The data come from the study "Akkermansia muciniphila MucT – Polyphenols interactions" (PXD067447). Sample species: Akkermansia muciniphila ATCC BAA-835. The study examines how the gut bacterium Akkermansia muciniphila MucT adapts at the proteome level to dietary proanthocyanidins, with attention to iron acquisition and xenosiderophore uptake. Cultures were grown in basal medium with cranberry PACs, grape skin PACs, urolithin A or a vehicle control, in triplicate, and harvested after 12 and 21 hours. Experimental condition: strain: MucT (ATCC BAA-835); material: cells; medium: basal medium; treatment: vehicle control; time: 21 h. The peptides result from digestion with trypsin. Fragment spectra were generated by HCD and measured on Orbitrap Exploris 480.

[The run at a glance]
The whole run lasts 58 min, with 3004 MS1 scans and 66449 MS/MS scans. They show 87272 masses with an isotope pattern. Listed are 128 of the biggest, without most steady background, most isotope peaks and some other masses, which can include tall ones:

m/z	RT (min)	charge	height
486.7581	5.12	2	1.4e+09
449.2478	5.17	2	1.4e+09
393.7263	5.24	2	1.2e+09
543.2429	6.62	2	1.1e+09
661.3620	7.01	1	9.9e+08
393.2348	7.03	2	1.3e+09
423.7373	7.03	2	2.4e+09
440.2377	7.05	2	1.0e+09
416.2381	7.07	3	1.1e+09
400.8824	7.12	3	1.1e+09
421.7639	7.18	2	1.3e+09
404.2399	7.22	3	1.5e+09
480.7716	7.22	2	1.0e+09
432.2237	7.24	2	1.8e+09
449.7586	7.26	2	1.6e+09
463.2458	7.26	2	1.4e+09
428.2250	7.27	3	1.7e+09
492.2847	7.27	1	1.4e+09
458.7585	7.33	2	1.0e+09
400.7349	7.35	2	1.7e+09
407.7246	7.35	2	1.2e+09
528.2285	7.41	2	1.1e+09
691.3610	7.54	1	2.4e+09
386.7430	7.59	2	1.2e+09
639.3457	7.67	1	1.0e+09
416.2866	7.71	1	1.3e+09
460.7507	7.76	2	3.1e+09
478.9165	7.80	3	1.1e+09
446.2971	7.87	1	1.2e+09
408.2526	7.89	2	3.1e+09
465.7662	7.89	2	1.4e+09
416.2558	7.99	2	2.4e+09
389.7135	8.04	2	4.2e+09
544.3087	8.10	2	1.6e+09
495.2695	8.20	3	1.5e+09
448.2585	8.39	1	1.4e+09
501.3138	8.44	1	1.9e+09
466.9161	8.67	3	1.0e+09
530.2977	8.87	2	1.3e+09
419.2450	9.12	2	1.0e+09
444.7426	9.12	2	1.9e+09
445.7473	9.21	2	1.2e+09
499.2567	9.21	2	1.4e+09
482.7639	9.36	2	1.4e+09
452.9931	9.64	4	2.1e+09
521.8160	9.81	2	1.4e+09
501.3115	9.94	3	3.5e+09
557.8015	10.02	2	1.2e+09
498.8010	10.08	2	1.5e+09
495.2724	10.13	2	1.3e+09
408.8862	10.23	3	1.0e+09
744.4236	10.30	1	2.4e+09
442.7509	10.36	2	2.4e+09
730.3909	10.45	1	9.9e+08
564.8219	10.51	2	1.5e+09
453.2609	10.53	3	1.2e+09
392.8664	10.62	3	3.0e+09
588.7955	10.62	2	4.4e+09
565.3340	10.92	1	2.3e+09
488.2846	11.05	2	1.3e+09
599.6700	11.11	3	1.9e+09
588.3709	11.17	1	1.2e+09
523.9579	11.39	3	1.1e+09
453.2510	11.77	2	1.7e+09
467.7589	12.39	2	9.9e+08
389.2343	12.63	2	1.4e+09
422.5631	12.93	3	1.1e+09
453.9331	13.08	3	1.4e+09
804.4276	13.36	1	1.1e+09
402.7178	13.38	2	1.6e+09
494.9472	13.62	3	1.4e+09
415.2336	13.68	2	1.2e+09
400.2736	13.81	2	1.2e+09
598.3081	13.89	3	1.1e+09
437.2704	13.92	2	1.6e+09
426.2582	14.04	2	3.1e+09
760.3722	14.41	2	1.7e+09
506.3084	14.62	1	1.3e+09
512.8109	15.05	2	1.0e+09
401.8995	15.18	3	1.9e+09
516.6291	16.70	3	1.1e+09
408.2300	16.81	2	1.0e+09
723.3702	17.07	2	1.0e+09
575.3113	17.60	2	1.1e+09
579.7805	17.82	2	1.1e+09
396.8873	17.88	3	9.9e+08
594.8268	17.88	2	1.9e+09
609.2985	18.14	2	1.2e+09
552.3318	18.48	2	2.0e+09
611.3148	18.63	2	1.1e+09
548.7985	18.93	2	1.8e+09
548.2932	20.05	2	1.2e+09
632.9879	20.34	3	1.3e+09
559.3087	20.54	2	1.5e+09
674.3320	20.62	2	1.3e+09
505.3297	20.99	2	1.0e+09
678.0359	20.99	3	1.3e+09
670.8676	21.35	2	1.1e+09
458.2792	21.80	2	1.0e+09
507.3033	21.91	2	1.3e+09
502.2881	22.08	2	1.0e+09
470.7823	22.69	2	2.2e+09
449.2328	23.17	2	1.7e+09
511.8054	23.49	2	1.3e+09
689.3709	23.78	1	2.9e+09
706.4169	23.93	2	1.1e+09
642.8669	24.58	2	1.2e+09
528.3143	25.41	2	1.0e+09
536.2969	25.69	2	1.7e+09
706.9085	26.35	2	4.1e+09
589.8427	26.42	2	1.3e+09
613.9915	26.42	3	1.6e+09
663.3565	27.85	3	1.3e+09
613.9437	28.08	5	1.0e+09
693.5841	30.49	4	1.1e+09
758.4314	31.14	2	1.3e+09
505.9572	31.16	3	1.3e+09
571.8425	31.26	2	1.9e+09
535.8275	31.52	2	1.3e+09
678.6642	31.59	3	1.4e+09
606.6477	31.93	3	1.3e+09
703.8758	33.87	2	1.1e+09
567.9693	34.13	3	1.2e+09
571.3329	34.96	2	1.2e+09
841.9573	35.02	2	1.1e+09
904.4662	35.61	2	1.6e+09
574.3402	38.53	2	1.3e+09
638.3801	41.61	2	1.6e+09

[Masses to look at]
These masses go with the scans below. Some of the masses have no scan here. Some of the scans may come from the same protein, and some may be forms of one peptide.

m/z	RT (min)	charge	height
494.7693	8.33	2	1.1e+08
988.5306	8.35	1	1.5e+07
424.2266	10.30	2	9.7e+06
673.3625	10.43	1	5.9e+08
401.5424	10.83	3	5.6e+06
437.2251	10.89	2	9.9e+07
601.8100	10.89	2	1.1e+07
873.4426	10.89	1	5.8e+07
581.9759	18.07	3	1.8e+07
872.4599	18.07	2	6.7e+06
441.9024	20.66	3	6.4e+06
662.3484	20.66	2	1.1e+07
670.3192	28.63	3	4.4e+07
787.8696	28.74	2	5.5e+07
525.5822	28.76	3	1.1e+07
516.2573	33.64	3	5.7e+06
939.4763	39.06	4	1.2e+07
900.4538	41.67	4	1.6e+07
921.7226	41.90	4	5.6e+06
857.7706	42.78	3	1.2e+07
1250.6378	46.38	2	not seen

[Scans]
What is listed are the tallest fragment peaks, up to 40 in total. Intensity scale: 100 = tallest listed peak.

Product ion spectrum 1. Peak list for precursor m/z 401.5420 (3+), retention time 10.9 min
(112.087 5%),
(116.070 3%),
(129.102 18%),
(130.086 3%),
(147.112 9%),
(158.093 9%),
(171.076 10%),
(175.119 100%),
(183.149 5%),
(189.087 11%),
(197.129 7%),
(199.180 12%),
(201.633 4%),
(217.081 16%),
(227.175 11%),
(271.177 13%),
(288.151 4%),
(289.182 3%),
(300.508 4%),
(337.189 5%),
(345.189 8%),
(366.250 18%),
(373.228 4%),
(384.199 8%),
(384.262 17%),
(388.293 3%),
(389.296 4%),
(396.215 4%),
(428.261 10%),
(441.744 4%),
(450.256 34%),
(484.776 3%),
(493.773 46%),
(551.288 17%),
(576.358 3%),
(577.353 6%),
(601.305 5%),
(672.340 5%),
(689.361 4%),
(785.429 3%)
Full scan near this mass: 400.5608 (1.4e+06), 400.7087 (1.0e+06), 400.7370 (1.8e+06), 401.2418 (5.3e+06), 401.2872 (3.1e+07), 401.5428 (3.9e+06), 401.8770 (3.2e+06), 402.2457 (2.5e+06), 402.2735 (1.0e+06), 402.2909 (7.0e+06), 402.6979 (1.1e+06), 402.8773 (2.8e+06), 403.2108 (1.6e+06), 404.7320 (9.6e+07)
Ranked matches: {"TDSPLASEARR": "99%"}
Source protein: NADH-quinone oxidoreductase subunit L (CXT95_03730, A0A2N8IF37)
Assignments: imm. R-NH3 at 112.087; y(1)-NH3+ at 158.093; y(1)+ at 175.119; a(2)+ at 189.087; y(3)++ at 201.633; b(2)+ at 217.081; y(8)+++ at 300.508; y(6)++ at 345.189; y(8)-NH3++ at 441.744; y(8)++ at 450.256; y(9)++ at 493.773; y(10)++ at 551.288; y(5)-NH3+ at 601.305; y(6)-NH3+ at 672.340; y(6)+ at 689.361; y(7)-NH3+ at 785.429

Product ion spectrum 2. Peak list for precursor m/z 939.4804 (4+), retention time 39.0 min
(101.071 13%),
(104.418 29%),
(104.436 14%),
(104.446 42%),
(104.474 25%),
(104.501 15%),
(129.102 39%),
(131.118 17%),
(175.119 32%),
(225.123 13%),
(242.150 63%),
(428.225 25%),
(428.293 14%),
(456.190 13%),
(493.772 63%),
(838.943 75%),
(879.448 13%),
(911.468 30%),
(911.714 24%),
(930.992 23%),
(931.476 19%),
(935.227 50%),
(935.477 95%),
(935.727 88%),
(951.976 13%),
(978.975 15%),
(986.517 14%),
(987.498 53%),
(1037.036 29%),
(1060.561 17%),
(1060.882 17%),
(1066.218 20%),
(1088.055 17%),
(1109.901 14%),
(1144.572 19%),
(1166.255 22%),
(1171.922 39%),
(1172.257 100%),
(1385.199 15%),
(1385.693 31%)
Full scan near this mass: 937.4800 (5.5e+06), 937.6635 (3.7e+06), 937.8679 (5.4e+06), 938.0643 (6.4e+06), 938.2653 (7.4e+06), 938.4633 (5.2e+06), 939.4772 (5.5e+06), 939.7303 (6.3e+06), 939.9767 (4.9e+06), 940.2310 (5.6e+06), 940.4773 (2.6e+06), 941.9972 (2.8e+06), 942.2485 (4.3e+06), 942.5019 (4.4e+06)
Ranked matches: {"IQWMPRPIISC[Propionamide]ANTVAENMGIRTDSPLASEARR": "35%"}
Source protein: NADH-quinone oxidoreductase subunit L (CXT95_03730, A0A2N8IF37), if the peptide is right
Assignments: imm. Q at 101.071; y(1)+ at 175.119; b(2)-NH3+ at 225.123; b(2)+ at 242.150; b(3)+ at 428.225; y(9)++ at 493.772; precursor-NH3++++ at 935.227; precursor-NH3++++ isotope at 935.477; precursor-NH3++++ 2nd isotope at 935.727; y(17)++ at 951.976; y(18)-NH3++ at 978.975; y(18)++ at 987.498; y(19)++ at 1037.036; y(29)+++ at 1066.218; y(30)+++ at 1109.901; y(21)++ at 1144.572; y(31)+++ at 1171.922; y(31)+++ isotope at 1172.257; b(24)++ at 1385.199; b(24)++ isotope at 1385.693

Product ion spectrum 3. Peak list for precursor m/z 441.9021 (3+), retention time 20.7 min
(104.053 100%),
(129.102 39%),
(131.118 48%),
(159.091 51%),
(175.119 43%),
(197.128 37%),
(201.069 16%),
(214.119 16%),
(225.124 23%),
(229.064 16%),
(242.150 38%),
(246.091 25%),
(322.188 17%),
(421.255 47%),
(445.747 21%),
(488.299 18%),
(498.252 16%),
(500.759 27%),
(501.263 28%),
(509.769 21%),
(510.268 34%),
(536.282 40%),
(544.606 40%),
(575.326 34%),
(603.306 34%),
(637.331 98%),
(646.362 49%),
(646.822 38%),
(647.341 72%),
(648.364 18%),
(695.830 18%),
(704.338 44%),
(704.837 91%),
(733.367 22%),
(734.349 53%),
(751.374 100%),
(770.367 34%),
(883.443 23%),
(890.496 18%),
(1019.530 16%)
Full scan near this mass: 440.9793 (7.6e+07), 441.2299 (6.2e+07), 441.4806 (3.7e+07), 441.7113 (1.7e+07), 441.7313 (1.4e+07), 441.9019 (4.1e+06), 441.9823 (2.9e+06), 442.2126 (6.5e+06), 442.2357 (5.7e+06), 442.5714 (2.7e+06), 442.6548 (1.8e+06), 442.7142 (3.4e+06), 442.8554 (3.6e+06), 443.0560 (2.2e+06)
Ranked matches: {"VNVQINGTWHR": "90%"}
Source protein: NADH-quinone oxidoreductase subunit L (CXT95_03730, A0A2N8IF37)
Assignments: imm. W at 159.091; y(1)+ at 175.119; b(2)+ at 214.119; y(3)+ at 498.252; y(6)+ at 770.367; y(7)+ at 883.443
Apparently also in the isolation window: MNTDVFR/2 at m/z 441.71, with b(2)+ at 246.091; y(2)+ at 322.188; y(3)+ at 421.255; y(4)+ at 536.282; y(5)+ at 637.331; y(6)+ at 751.374

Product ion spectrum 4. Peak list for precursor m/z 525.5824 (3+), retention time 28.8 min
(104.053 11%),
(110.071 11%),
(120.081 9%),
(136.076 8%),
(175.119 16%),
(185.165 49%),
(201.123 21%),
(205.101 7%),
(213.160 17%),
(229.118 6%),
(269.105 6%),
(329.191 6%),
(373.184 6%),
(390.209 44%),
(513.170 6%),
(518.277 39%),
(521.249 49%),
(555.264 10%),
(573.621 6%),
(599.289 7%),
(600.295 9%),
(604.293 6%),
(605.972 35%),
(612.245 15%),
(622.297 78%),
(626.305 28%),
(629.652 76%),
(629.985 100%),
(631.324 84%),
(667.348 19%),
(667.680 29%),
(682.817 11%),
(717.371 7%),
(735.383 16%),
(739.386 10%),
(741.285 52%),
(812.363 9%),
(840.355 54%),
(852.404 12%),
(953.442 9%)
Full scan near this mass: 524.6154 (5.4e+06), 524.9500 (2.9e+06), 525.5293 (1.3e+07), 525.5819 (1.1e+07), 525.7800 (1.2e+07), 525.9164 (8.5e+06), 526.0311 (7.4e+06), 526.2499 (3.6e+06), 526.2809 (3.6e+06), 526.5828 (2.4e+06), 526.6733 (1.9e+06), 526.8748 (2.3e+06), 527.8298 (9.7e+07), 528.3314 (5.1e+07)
Ranked matches: {"DIMHDEVLTMSQR": "99%"}
Source protein: NADH-quinone oxidoreductase subunit L (CXT95_03730, A0A2N8IF37)
Assignments: imm. M at 104.053; imm. H at 110.071; y(1)+ at 175.119; internal VL-CO at 185.165; a(2)+ at 201.123; internal VL at 213.160; b(2)+ at 229.118; internal MH at 269.105; y(3)-NH3+ at 373.184; y(3)+ at 390.209; y(4)+ at 521.249; y(10)-H2O++ at 599.289; y(5)-H2O+ at 604.293; b(5)+ at 612.245; y(5)+ at 622.297; y(6)-H2O+ at 717.371; y(6)+ at 735.383; b(6)+ at 741.285; a(7)+ at 812.363; b(7)+ at 840.355; b(8)+ at 953.442

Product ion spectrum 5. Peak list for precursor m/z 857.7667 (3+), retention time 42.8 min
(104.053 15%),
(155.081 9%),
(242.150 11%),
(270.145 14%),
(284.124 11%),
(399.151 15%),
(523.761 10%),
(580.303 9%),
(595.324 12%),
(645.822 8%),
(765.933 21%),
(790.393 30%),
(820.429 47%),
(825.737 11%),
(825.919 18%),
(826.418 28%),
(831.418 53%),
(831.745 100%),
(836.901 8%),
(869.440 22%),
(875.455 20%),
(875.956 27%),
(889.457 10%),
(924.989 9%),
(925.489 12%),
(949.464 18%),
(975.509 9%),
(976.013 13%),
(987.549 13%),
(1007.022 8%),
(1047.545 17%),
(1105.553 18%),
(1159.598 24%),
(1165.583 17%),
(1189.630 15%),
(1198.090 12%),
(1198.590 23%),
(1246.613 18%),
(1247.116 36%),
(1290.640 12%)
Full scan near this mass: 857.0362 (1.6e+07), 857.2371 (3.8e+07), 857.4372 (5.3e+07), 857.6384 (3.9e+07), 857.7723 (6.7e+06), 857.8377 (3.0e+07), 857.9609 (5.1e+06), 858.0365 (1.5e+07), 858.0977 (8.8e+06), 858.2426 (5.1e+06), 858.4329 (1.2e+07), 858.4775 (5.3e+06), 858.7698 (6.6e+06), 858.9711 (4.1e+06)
Ranked matches: {"IQWMPRPIISC[Propionamide]ANTVAENMGIR": "25%"}
Source protein: NADH-quinone oxidoreductase subunit L (CXT95_03730, A0A2N8IF37), if the peptide is right
Assignments: imm. M at 104.053; b(2)+ at 242.150; y(7)+ at 790.393; y(8)+ at 889.457; y(18)++ at 1007.022; y(20)++ at 1165.583

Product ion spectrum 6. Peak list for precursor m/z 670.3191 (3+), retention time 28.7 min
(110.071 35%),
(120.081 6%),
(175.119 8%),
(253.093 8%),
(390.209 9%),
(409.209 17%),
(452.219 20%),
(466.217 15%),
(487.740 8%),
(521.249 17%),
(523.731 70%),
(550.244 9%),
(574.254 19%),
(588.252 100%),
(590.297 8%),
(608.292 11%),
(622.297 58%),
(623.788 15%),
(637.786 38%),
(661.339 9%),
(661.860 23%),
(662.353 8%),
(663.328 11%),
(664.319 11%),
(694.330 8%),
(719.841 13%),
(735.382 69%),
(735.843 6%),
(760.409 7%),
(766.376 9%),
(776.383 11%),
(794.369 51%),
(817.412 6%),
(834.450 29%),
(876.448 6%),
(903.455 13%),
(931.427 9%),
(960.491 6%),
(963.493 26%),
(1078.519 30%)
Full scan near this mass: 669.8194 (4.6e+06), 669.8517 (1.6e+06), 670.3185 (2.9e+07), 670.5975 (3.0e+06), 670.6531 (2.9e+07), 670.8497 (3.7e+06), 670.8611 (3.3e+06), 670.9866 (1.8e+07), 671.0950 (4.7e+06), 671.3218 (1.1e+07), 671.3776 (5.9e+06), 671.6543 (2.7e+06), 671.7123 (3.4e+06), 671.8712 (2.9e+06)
Against scan 4, this peptide measures about 434.21 Da heavier. The peaks in common include scan 4's y(1)+, y(3)+, y(4)+, y(5)+ and y(6)+. Moved by the same mass: that scan's b(2)+ to 663.328 (b(5)+ here).
Ranked matches: {"FMRDIMHDEVLTMSQR": "98%"}
Source protein: NADH-quinone oxidoreductase subunit L (CXT95_03730, A0A2N8IF37)
Assignments: imm. H at 110.071; imm. F at 120.081; y(1)+ at 175.119; internal HD at 253.093; y(3)+ at 390.209; b(7)++ at 466.217; y(4)+ at 521.249; b(8)++ at 523.731; b(4)+ at 550.244; b(9)++ at 588.252; y(10)++ at 608.292; y(5)+ at 622.297; b(10)++ at 637.786; b(5)+ at 663.328; precursor-H2O+++ at 664.319; b(11)++ at 694.330; y(6)+ at 735.382; b(12)-H2O++ at 735.843; a(6)+ at 766.376; b(6)+ at 794.369; y(7)+ at 834.450; b(7)+ at 931.427; y(8)+ at 963.493; y(9)+ at 1078.519

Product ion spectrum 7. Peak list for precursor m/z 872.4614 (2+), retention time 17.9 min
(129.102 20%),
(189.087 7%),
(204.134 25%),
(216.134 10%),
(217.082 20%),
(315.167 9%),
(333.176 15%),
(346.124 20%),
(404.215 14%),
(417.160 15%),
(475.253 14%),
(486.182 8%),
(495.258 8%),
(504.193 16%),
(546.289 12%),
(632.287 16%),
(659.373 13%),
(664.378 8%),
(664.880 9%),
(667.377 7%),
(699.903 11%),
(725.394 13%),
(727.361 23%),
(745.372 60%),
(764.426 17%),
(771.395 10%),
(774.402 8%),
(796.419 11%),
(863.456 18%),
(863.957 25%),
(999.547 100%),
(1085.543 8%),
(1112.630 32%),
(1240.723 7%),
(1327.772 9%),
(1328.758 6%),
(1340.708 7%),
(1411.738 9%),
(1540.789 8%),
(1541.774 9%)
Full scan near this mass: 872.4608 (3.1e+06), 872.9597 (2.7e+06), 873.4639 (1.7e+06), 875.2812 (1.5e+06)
Ranked matches: {"SEEASKLPKDIAAAEGK": "99%"}
Source protein: NADH-quinone oxidoreductase subunit L (CXT95_03730, A0A2N8IF37)
Assignments: y(1)-H2O+ at 129.102; a(2)+ at 189.087; y(2)+ at 204.134; internal SK at 216.134; b(2)+ at 217.082; y(3)-H2O+ at 315.167; y(3)+ at 333.176; b(3)+ at 346.124; y(4)+ at 404.215; b(4)+ at 417.160; y(5)+ at 475.253; b(5)-H2O+ at 486.182; b(5)+ at 504.193; y(6)+ at 546.289; b(6)+ at 632.287; y(7)+ at 659.373; y(13)++ at 664.378; y(13)++ isotope at 664.880; y(14)++ at 699.903; b(7)-H2O+ at 727.361; b(7)+ at 745.372; y(15)++ at 764.426; y(8)+ at 774.402; precursor-H2O++ at 863.456; precursor-NH3++ at 863.957; y(10)+ at 999.547; b(10)+ at 1085.543; y(11)+ at 1112.630; y(12)+ at 1240.723; y(13)+ at 1327.772; b(13)+ at 1340.708; b(14)+ at 1411.738; b(15)+ at 1540.789

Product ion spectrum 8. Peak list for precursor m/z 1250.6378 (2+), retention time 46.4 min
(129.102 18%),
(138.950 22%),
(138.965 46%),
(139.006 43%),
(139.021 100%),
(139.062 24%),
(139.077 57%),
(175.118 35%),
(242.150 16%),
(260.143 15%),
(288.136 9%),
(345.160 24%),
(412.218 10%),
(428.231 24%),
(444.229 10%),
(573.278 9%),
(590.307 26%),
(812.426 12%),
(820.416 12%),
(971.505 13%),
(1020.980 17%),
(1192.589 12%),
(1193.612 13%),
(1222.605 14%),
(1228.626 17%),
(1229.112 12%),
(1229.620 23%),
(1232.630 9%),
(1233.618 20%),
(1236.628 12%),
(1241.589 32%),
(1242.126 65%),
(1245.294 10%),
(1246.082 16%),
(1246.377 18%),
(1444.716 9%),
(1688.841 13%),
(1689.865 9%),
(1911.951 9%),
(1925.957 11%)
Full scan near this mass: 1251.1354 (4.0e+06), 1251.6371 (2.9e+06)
Ranked matches: {"IQWMPRPIISCANTVAENMGIR": "90%"}
Source protein: NADH-quinone oxidoreductase subunit L (CXT95_03730, A0A2N8IF37)
Assignments: y(1)+ at 175.118; b(2)+ at 242.150; b(3)+ at 428.231; y(5)-NH3+ at 573.278; y(5)+ at 590.307; b(6)+ at 812.426; y(18)++ at 971.505; precursor-NH3++ at 1242.126; y(16)+ at 1688.841

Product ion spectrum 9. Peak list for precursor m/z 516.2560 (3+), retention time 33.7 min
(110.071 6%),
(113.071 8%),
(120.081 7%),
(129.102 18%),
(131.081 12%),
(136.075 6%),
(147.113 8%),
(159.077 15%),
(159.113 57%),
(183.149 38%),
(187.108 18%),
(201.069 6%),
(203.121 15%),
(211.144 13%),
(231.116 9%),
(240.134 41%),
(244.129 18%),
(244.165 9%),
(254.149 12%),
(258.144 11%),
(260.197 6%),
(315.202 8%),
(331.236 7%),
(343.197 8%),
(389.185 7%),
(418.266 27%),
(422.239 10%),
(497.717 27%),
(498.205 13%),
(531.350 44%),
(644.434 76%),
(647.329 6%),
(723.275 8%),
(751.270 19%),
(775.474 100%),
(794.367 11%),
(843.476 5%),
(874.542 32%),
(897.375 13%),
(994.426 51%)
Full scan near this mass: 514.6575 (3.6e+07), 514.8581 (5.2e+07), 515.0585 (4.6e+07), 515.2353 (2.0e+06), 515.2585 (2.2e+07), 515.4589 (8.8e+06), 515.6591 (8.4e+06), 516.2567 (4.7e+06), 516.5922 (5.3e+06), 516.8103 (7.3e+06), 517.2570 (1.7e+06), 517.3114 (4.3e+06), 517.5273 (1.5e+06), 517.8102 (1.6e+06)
Ranked matches: {"SVGVPIPCFCYHPK": "99%"}
Source protein: NADH-quinone oxidoreductase subunit L (CXT95_03730, A0A2N8IF37)
Assignments: imm. H at 110.071; imm. F at 120.081; y(1)-H2O+ at 129.102; imm. Y at 136.075; y(1)+ at 147.113; a(2)+ at 159.113; b(2)+ at 187.108; b(3)+ at 244.129; y(2)+ at 244.165; internal GVP at 254.149; a(4)+ at 315.202; b(4)+ at 343.197; b(5)-H2O+ at 422.239; y(8)++ at 497.717; internal PCFCYH at 751.270; y(6)+ at 794.367; y(7)+ at 897.375; y(8)+ at 994.426
Apparently also in the isolation window: GTVMILSALK/2 at m/z 516.81, with b(2)+ at 159.077; b(3)+ at 258.144; y(2)+ at 260.197; y(3)+ at 331.236; b(4)+ at 389.185; y(4)+ at 418.266; y(5)+ at 531.350; y(6)+ at 644.434; y(7)+ at 775.474; y(8)+ at 874.542

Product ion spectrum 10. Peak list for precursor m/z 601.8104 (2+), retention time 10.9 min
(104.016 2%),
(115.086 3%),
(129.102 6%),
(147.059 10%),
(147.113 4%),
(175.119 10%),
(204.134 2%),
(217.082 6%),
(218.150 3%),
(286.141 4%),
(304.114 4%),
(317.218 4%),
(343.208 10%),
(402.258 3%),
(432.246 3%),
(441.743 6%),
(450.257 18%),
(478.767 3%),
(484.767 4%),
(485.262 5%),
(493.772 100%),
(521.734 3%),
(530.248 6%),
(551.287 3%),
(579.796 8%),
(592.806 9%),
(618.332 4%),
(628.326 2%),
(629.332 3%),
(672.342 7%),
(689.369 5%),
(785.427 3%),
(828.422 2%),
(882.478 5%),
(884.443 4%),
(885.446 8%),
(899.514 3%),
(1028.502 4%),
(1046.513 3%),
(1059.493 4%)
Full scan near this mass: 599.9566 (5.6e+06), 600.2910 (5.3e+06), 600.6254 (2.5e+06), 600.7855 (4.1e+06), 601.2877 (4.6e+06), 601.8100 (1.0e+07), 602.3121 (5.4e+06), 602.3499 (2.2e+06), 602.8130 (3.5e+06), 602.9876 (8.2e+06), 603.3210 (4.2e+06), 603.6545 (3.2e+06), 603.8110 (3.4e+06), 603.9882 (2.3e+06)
Same neutral mass as scan 1, in a different charge state and at about the same time. Recurring here: scan 1's b(2)+, y(1)+, y(6)+, y(8)++, y(9)++ and y(10)++.
Ranked matches: {"TDSPLASEARR": "99%"}
Source protein: NADH-quinone oxidoreductase subunit L (CXT95_03730, A0A2N8IF37)
Assignments: y(1)+ at 175.119; b(2)+ at 217.082; b(3)+ at 304.114; y(3)+ at 402.258; y(8)-NH3++ at 441.743; y(8)++ at 450.257; y(9)-H2O++ at 484.767; y(9)-NH3++ at 485.262; y(9)++ at 493.772; y(10)++ at 551.287; precursor-H2O++ at 592.806; y(5)+ at 618.332; y(6)-NH3+ at 672.342; y(6)+ at 689.369; y(7)-NH3+ at 785.427; y(8)-NH3+ at 882.478; y(8)+ at 899.514; b(10)+ at 1028.502

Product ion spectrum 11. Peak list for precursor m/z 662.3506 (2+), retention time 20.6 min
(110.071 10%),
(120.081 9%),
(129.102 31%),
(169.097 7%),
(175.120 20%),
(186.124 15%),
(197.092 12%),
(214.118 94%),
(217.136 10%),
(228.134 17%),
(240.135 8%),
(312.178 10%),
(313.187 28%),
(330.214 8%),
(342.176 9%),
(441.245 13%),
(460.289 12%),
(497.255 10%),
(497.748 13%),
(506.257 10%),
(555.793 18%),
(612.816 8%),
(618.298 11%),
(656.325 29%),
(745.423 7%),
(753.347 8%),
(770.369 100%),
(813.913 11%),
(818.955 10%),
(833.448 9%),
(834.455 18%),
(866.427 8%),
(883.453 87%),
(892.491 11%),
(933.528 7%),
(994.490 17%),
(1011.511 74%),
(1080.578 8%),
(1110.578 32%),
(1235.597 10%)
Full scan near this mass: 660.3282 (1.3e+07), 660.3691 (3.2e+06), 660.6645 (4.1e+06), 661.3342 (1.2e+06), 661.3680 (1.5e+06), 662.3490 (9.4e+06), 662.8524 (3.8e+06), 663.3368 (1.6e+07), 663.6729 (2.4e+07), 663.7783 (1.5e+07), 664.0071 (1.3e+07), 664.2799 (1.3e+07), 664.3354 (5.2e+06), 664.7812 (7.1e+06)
The same neutral mass as scan 3, in a different charge state and at about the same time. Recurring here: scan 3's b(2)+, y(1)+, y(6)+ and y(7)+.
Ranked matches: {"VNVQINGTWHR": "99%"}
Source protein: NADH-quinone oxidoreductase subunit L (CXT95_03730, A0A2N8IF37)
Assignments: imm. H at 110.071; y(1)+ at 175.120; a(2)+ at 186.124; b(2)-NH3+ at 197.092; b(2)+ at 214.118; internal VQ at 228.134; y(2)+ at 312.178; b(3)+ at 313.187; internal NVQ at 342.176; b(4)+ at 441.245; y(8)-H2O++ at 497.255; y(8)-NH3++ at 497.748; y(8)++ at 506.257; y(9)++ at 555.793; y(10)++ at 612.816; y(5)+ at 656.325; y(6)-NH3+ at 753.347; y(6)+ at 770.369; y(7)-NH3+ at 866.427; y(7)+ at 883.453; y(8)-NH3+ at 994.490; y(8)+ at 1011.511; y(9)+ at 1110.578

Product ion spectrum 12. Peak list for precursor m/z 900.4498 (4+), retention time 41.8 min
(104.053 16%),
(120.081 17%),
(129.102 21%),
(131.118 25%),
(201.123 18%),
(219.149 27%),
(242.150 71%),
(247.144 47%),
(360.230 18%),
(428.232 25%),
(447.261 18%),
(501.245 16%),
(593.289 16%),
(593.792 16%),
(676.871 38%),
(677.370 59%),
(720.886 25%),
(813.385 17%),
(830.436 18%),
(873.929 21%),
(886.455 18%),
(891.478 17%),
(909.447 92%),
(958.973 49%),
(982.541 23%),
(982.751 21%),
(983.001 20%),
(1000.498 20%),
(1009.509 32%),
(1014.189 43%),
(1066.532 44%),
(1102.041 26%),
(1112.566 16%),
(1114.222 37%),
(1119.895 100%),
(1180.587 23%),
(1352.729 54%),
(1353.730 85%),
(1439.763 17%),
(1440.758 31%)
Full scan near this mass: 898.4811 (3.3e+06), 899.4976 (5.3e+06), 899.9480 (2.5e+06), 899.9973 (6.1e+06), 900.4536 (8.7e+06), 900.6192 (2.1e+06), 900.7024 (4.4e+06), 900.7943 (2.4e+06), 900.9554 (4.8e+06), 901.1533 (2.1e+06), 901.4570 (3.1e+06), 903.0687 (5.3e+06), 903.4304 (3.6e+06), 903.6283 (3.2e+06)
Ranked matches: {"IQWMPRPIISC[Propionamide]ANTVAENMGIRTDSPLASEAR": "35%"}
Source protein: NADH-quinone oxidoreductase subunit L (CXT95_03730, A0A2N8IF37), if the peptide is right
Assignments: imm. M at 104.053; internal IS at 201.123; b(2)+ at 242.150; b(3)+ at 428.232; y(11)-NH3++ at 593.289; y(11)-NH3++ isotope at 593.792; y(8)+ at 830.436; y(16)++ at 873.929; b(15)++ at 891.478; y(17)++ at 909.447; y(18)++ at 958.973; b(17)-NH3++ at 983.001; y(19)-H2O++ at 1000.498; y(19)++ at 1009.509; y(28)+++ at 1014.189; y(20)++ at 1066.532; y(21)++ at 1102.041; y(30)+++ at 1119.895

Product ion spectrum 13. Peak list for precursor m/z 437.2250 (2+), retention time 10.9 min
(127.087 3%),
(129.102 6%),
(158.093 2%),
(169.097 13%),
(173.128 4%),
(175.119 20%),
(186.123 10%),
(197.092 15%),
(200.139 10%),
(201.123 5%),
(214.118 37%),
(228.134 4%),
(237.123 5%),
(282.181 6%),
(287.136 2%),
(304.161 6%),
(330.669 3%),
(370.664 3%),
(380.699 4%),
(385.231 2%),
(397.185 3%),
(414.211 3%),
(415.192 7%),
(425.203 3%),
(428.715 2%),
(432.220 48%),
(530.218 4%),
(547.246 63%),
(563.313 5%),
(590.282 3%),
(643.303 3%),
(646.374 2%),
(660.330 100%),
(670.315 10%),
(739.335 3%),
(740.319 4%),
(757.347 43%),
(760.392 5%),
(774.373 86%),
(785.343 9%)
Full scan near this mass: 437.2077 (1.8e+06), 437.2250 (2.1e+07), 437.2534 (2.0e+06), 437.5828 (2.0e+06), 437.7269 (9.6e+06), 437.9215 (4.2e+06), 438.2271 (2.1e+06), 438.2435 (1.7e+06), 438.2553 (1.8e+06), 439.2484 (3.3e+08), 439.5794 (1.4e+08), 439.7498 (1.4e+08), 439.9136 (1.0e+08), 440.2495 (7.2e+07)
Ranked matches: {"VNLDQER": "99%"}
Source protein: NADH-quinone oxidoreductase subunit L (CXT95_03730, A0A2N8IF37)
Assignments: y(1)-NH3+ at 158.093; y(1)+ at 175.119; a(2)+ at 186.123; b(2)-NH3+ at 197.092; internal NL-CO at 200.139; b(2)+ at 214.118; internal NL at 228.134; y(2)-NH3+ at 287.136; y(2)+ at 304.161; y(5)++ at 330.669; y(3)-H2O+ at 414.211; y(3)-NH3+ at 415.192; b(4)-NH3+ at 425.203; precursor-NH3++ at 428.715; y(3)+ at 432.220; y(4)-NH3+ at 530.218; y(4)+ at 547.246; y(5)-NH3+ at 643.303; y(5)+ at 660.330; y(6)-NH3+ at 757.347; y(6)+ at 774.373

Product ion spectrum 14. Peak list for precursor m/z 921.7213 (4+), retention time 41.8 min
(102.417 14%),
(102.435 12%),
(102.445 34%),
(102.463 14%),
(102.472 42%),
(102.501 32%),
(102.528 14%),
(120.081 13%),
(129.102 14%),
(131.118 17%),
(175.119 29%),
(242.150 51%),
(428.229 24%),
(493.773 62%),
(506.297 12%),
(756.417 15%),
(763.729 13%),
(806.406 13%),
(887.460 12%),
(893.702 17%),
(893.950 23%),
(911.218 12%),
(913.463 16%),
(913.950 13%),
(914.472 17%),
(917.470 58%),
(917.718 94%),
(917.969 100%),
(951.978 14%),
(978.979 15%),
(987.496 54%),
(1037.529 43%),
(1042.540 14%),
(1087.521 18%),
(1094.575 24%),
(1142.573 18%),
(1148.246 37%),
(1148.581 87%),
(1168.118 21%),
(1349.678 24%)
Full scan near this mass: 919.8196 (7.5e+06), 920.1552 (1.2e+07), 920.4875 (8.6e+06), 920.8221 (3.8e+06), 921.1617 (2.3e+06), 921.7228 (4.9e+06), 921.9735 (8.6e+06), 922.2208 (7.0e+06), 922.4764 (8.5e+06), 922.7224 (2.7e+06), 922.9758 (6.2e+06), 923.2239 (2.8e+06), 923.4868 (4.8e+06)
Against scan 8, the neutral mass is about 1183.60 Da heavier. Recurring here: that scan's b(2)+, b(3)+ and y(1)+.
Ranked matches: {"IQWMPRPIISCANTVAENMGIRTDSPLASEARR": "90%"}
Source protein: NADH-quinone oxidoreductase subunit L (CXT95_03730, A0A2N8IF37)
Assignments: y(1)+ at 175.119; b(2)+ at 242.150; b(3)+ at 428.229; y(9)++ at 493.773; b(14)++ at 806.406; y(16)++ at 887.460; precursor-NH3++++ at 917.470; precursor-NH3++++ isotope at 917.718; precursor-NH3++++ 2nd isotope at 917.969; y(17)++ at 951.978; y(18)-NH3++ at 978.979; y(18)++ at 987.496; y(29)+++ at 1042.540; y(31)+++ at 1148.246; y(31)+++ isotope at 1148.581; b(24)++ at 1349.678

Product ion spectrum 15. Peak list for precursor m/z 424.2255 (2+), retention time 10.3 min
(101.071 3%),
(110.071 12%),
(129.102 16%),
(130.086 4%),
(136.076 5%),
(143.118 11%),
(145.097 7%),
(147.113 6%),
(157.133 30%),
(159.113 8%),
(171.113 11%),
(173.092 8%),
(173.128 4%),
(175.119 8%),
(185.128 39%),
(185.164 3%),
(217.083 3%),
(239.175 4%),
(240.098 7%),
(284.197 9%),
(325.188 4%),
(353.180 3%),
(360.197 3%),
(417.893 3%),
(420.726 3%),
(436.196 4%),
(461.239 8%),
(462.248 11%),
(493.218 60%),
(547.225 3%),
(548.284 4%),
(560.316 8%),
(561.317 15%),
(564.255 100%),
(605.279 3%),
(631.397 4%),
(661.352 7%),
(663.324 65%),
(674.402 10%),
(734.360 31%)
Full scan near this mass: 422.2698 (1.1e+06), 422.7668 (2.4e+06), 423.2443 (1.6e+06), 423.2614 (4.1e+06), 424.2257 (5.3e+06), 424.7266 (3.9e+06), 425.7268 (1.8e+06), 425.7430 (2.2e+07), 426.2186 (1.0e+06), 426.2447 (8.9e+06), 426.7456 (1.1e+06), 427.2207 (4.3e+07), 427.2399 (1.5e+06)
Ranked matches: {"LAVAGSC[Propionamide]R": "75%"}
Source protein: NADH-quinone oxidoreductase subunit L (CXT95_03730, A0A2N8IF37), if the peptide is right
Assignments: internal AV-CO at 143.118; a(2)+ at 157.133; internal AV at 171.113; y(1)+ at 175.119; b(2)+ at 185.128; b(3)+ at 284.197; y(3)+ at 436.196; y(4)+ at 493.218; y(5)-NH3+ at 547.225; y(5)+ at 564.255; y(6)+ at 663.324; y(7)+ at 734.360

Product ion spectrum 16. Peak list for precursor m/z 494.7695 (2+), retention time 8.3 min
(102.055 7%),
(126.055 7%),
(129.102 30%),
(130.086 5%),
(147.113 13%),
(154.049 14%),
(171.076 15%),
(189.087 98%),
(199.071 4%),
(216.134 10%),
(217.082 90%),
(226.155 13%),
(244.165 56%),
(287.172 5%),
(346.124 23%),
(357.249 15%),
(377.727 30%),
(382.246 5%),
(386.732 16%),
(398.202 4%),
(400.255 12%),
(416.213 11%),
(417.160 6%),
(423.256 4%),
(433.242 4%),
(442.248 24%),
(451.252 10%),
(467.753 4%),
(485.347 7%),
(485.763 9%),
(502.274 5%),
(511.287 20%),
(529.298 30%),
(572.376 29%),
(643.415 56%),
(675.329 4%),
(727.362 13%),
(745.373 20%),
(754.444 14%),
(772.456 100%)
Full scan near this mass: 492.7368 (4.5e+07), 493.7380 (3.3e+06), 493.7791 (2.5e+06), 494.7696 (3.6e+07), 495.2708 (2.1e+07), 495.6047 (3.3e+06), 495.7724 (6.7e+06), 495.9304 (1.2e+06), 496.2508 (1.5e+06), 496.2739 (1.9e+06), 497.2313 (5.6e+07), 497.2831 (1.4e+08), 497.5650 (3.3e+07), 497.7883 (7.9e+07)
Against scan 7, this peptide measures about 755.38 Da lighter. The peaks in common include scan 7's b(2)+, b(3)+, b(4)+ and b(7)+. Shifted by that mass, divided by the ion's charge: that scan's y(10)+ to 244.165 (y(2)+ here), y(11)+ to 357.249 (y(3)+ here), y(12)+ to 485.347 (y(4)+ here), y(13)+ to 572.376 (y(5)+ here), y(15)++ to 386.732 (y(7)++ here).
Ranked matches: {"SEEASKLPK": "99%"}
Source protein: NADH-quinone oxidoreductase subunit L (CXT95_03730, A0A2N8IF37)
Assignments: imm. E at 102.055; y(1)-H2O+ at 129.102; y(1)-NH3+ at 130.086; y(1)+ at 147.113; a(2)+ at 189.087; b(2)-H2O+ at 199.071; internal SK at 216.134; b(2)+ at 217.082; y(2)-H2O+ at 226.155; y(2)+ at 244.165; internal ASK at 287.172; b(3)+ at 346.124; y(3)+ at 357.249; y(7)-H2O++ at 377.727; y(7)++ at 386.732; internal ASKL at 400.255; internal EASK at 416.213; b(4)+ at 417.160; y(8)-H2O++ at 442.248; y(8)++ at 451.252; y(4)+ at 485.347; precursor-H2O++ at 485.763; y(5)+ at 572.376; y(6)+ at 643.415; b(7)-H2O+ at 727.362; b(7)+ at 745.373; y(7)-H2O+ at 754.444; y(7)+ at 772.456

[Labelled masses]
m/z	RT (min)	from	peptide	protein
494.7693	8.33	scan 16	SEEASKLPK	NADH-quinone oxidoreductase subunit L (A0A2N8IF37)
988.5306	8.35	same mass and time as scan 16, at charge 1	SEEASKLPK	NADH-quinone oxidoreductase subunit L (A0A2N8IF37)
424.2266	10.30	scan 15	LAVAGSC[Propionamide]R (uncertain)	NADH-quinone oxidoreductase subunit L (A0A2N8IF37), if the peptide is right
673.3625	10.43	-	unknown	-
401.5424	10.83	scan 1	TDSPLASEARR	NADH-quinone oxidoreductase subunit L (A0A2N8IF37)
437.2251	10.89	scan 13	VNLDQER	NADH-quinone oxidoreductase subunit L (A0A2N8IF37)
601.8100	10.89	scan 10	TDSPLASEARR	NADH-quinone oxidoreductase subunit L (A0A2N8IF37)
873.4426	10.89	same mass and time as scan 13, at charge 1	VNLDQER	NADH-quinone oxidoreductase subunit L (A0A2N8IF37)
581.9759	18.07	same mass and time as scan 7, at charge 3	SEEASKLPKDIAAAEGK	NADH-quinone oxidoreductase subunit L (A0A2N8IF37)
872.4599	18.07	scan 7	SEEASKLPKDIAAAEGK	NADH-quinone oxidoreductase subunit L (A0A2N8IF37)
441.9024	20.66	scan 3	VNVQINGTWHR	NADH-quinone oxidoreductase subunit L (A0A2N8IF37)
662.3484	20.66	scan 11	VNVQINGTWHR	NADH-quinone oxidoreductase subunit L (A0A2N8IF37)
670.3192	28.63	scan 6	FMRDIMHDEVLTMSQR	NADH-quinone oxidoreductase subunit L (A0A2N8IF37)
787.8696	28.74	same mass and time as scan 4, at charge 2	DIMHDEVLTMSQR	NADH-quinone oxidoreductase subunit L (A0A2N8IF37)
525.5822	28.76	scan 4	DIMHDEVLTMSQR	NADH-quinone oxidoreductase subunit L (A0A2N8IF37)
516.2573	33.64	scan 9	SVGVPIPCFCYHPK	NADH-quinone oxidoreductase subunit L (A0A2N8IF37)
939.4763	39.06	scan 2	IQWMPRPIISC[Propionamide]ANTVAENMGIRTDSPLASEARR (only a guess)	NADH-quinone oxidoreductase subunit L (A0A2N8IF37), if the peptide is right
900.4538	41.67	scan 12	IQWMPRPIISC[Propionamide]ANTVAENMGIRTDSPLASEAR (only a guess)	NADH-quinone oxidoreductase subunit L (A0A2N8IF37), if the peptide is right
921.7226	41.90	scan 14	IQWMPRPIISCANTVAENMGIRTDSPLASEARR	NADH-quinone oxidoreductase subunit L (A0A2N8IF37)
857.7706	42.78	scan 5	IQWMPRPIISC[Propionamide]ANTVAENMGIR (only a guess)	NADH-quinone oxidoreductase subunit L (A0A2N8IF37), if the peptide is right
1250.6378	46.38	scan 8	IQWMPRPIISCANTVAENMGIR	NADH-quinone oxidoreductase subunit L (A0A2N8IF37)

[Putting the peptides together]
- Scans 1, 3, 4, 6, 7, 8, 9, 10, 11, 13, 14 and 16: 10 peptides of NADH-quinone oxidoreductase subunit L (CXT95_03730, A0A2N8IF37). These scans cover residues 2-29, 42-55, 91-123, 179-185 and 195-210 of its 578 residues. Scans 2, 5, 12 and 15 may belong here too.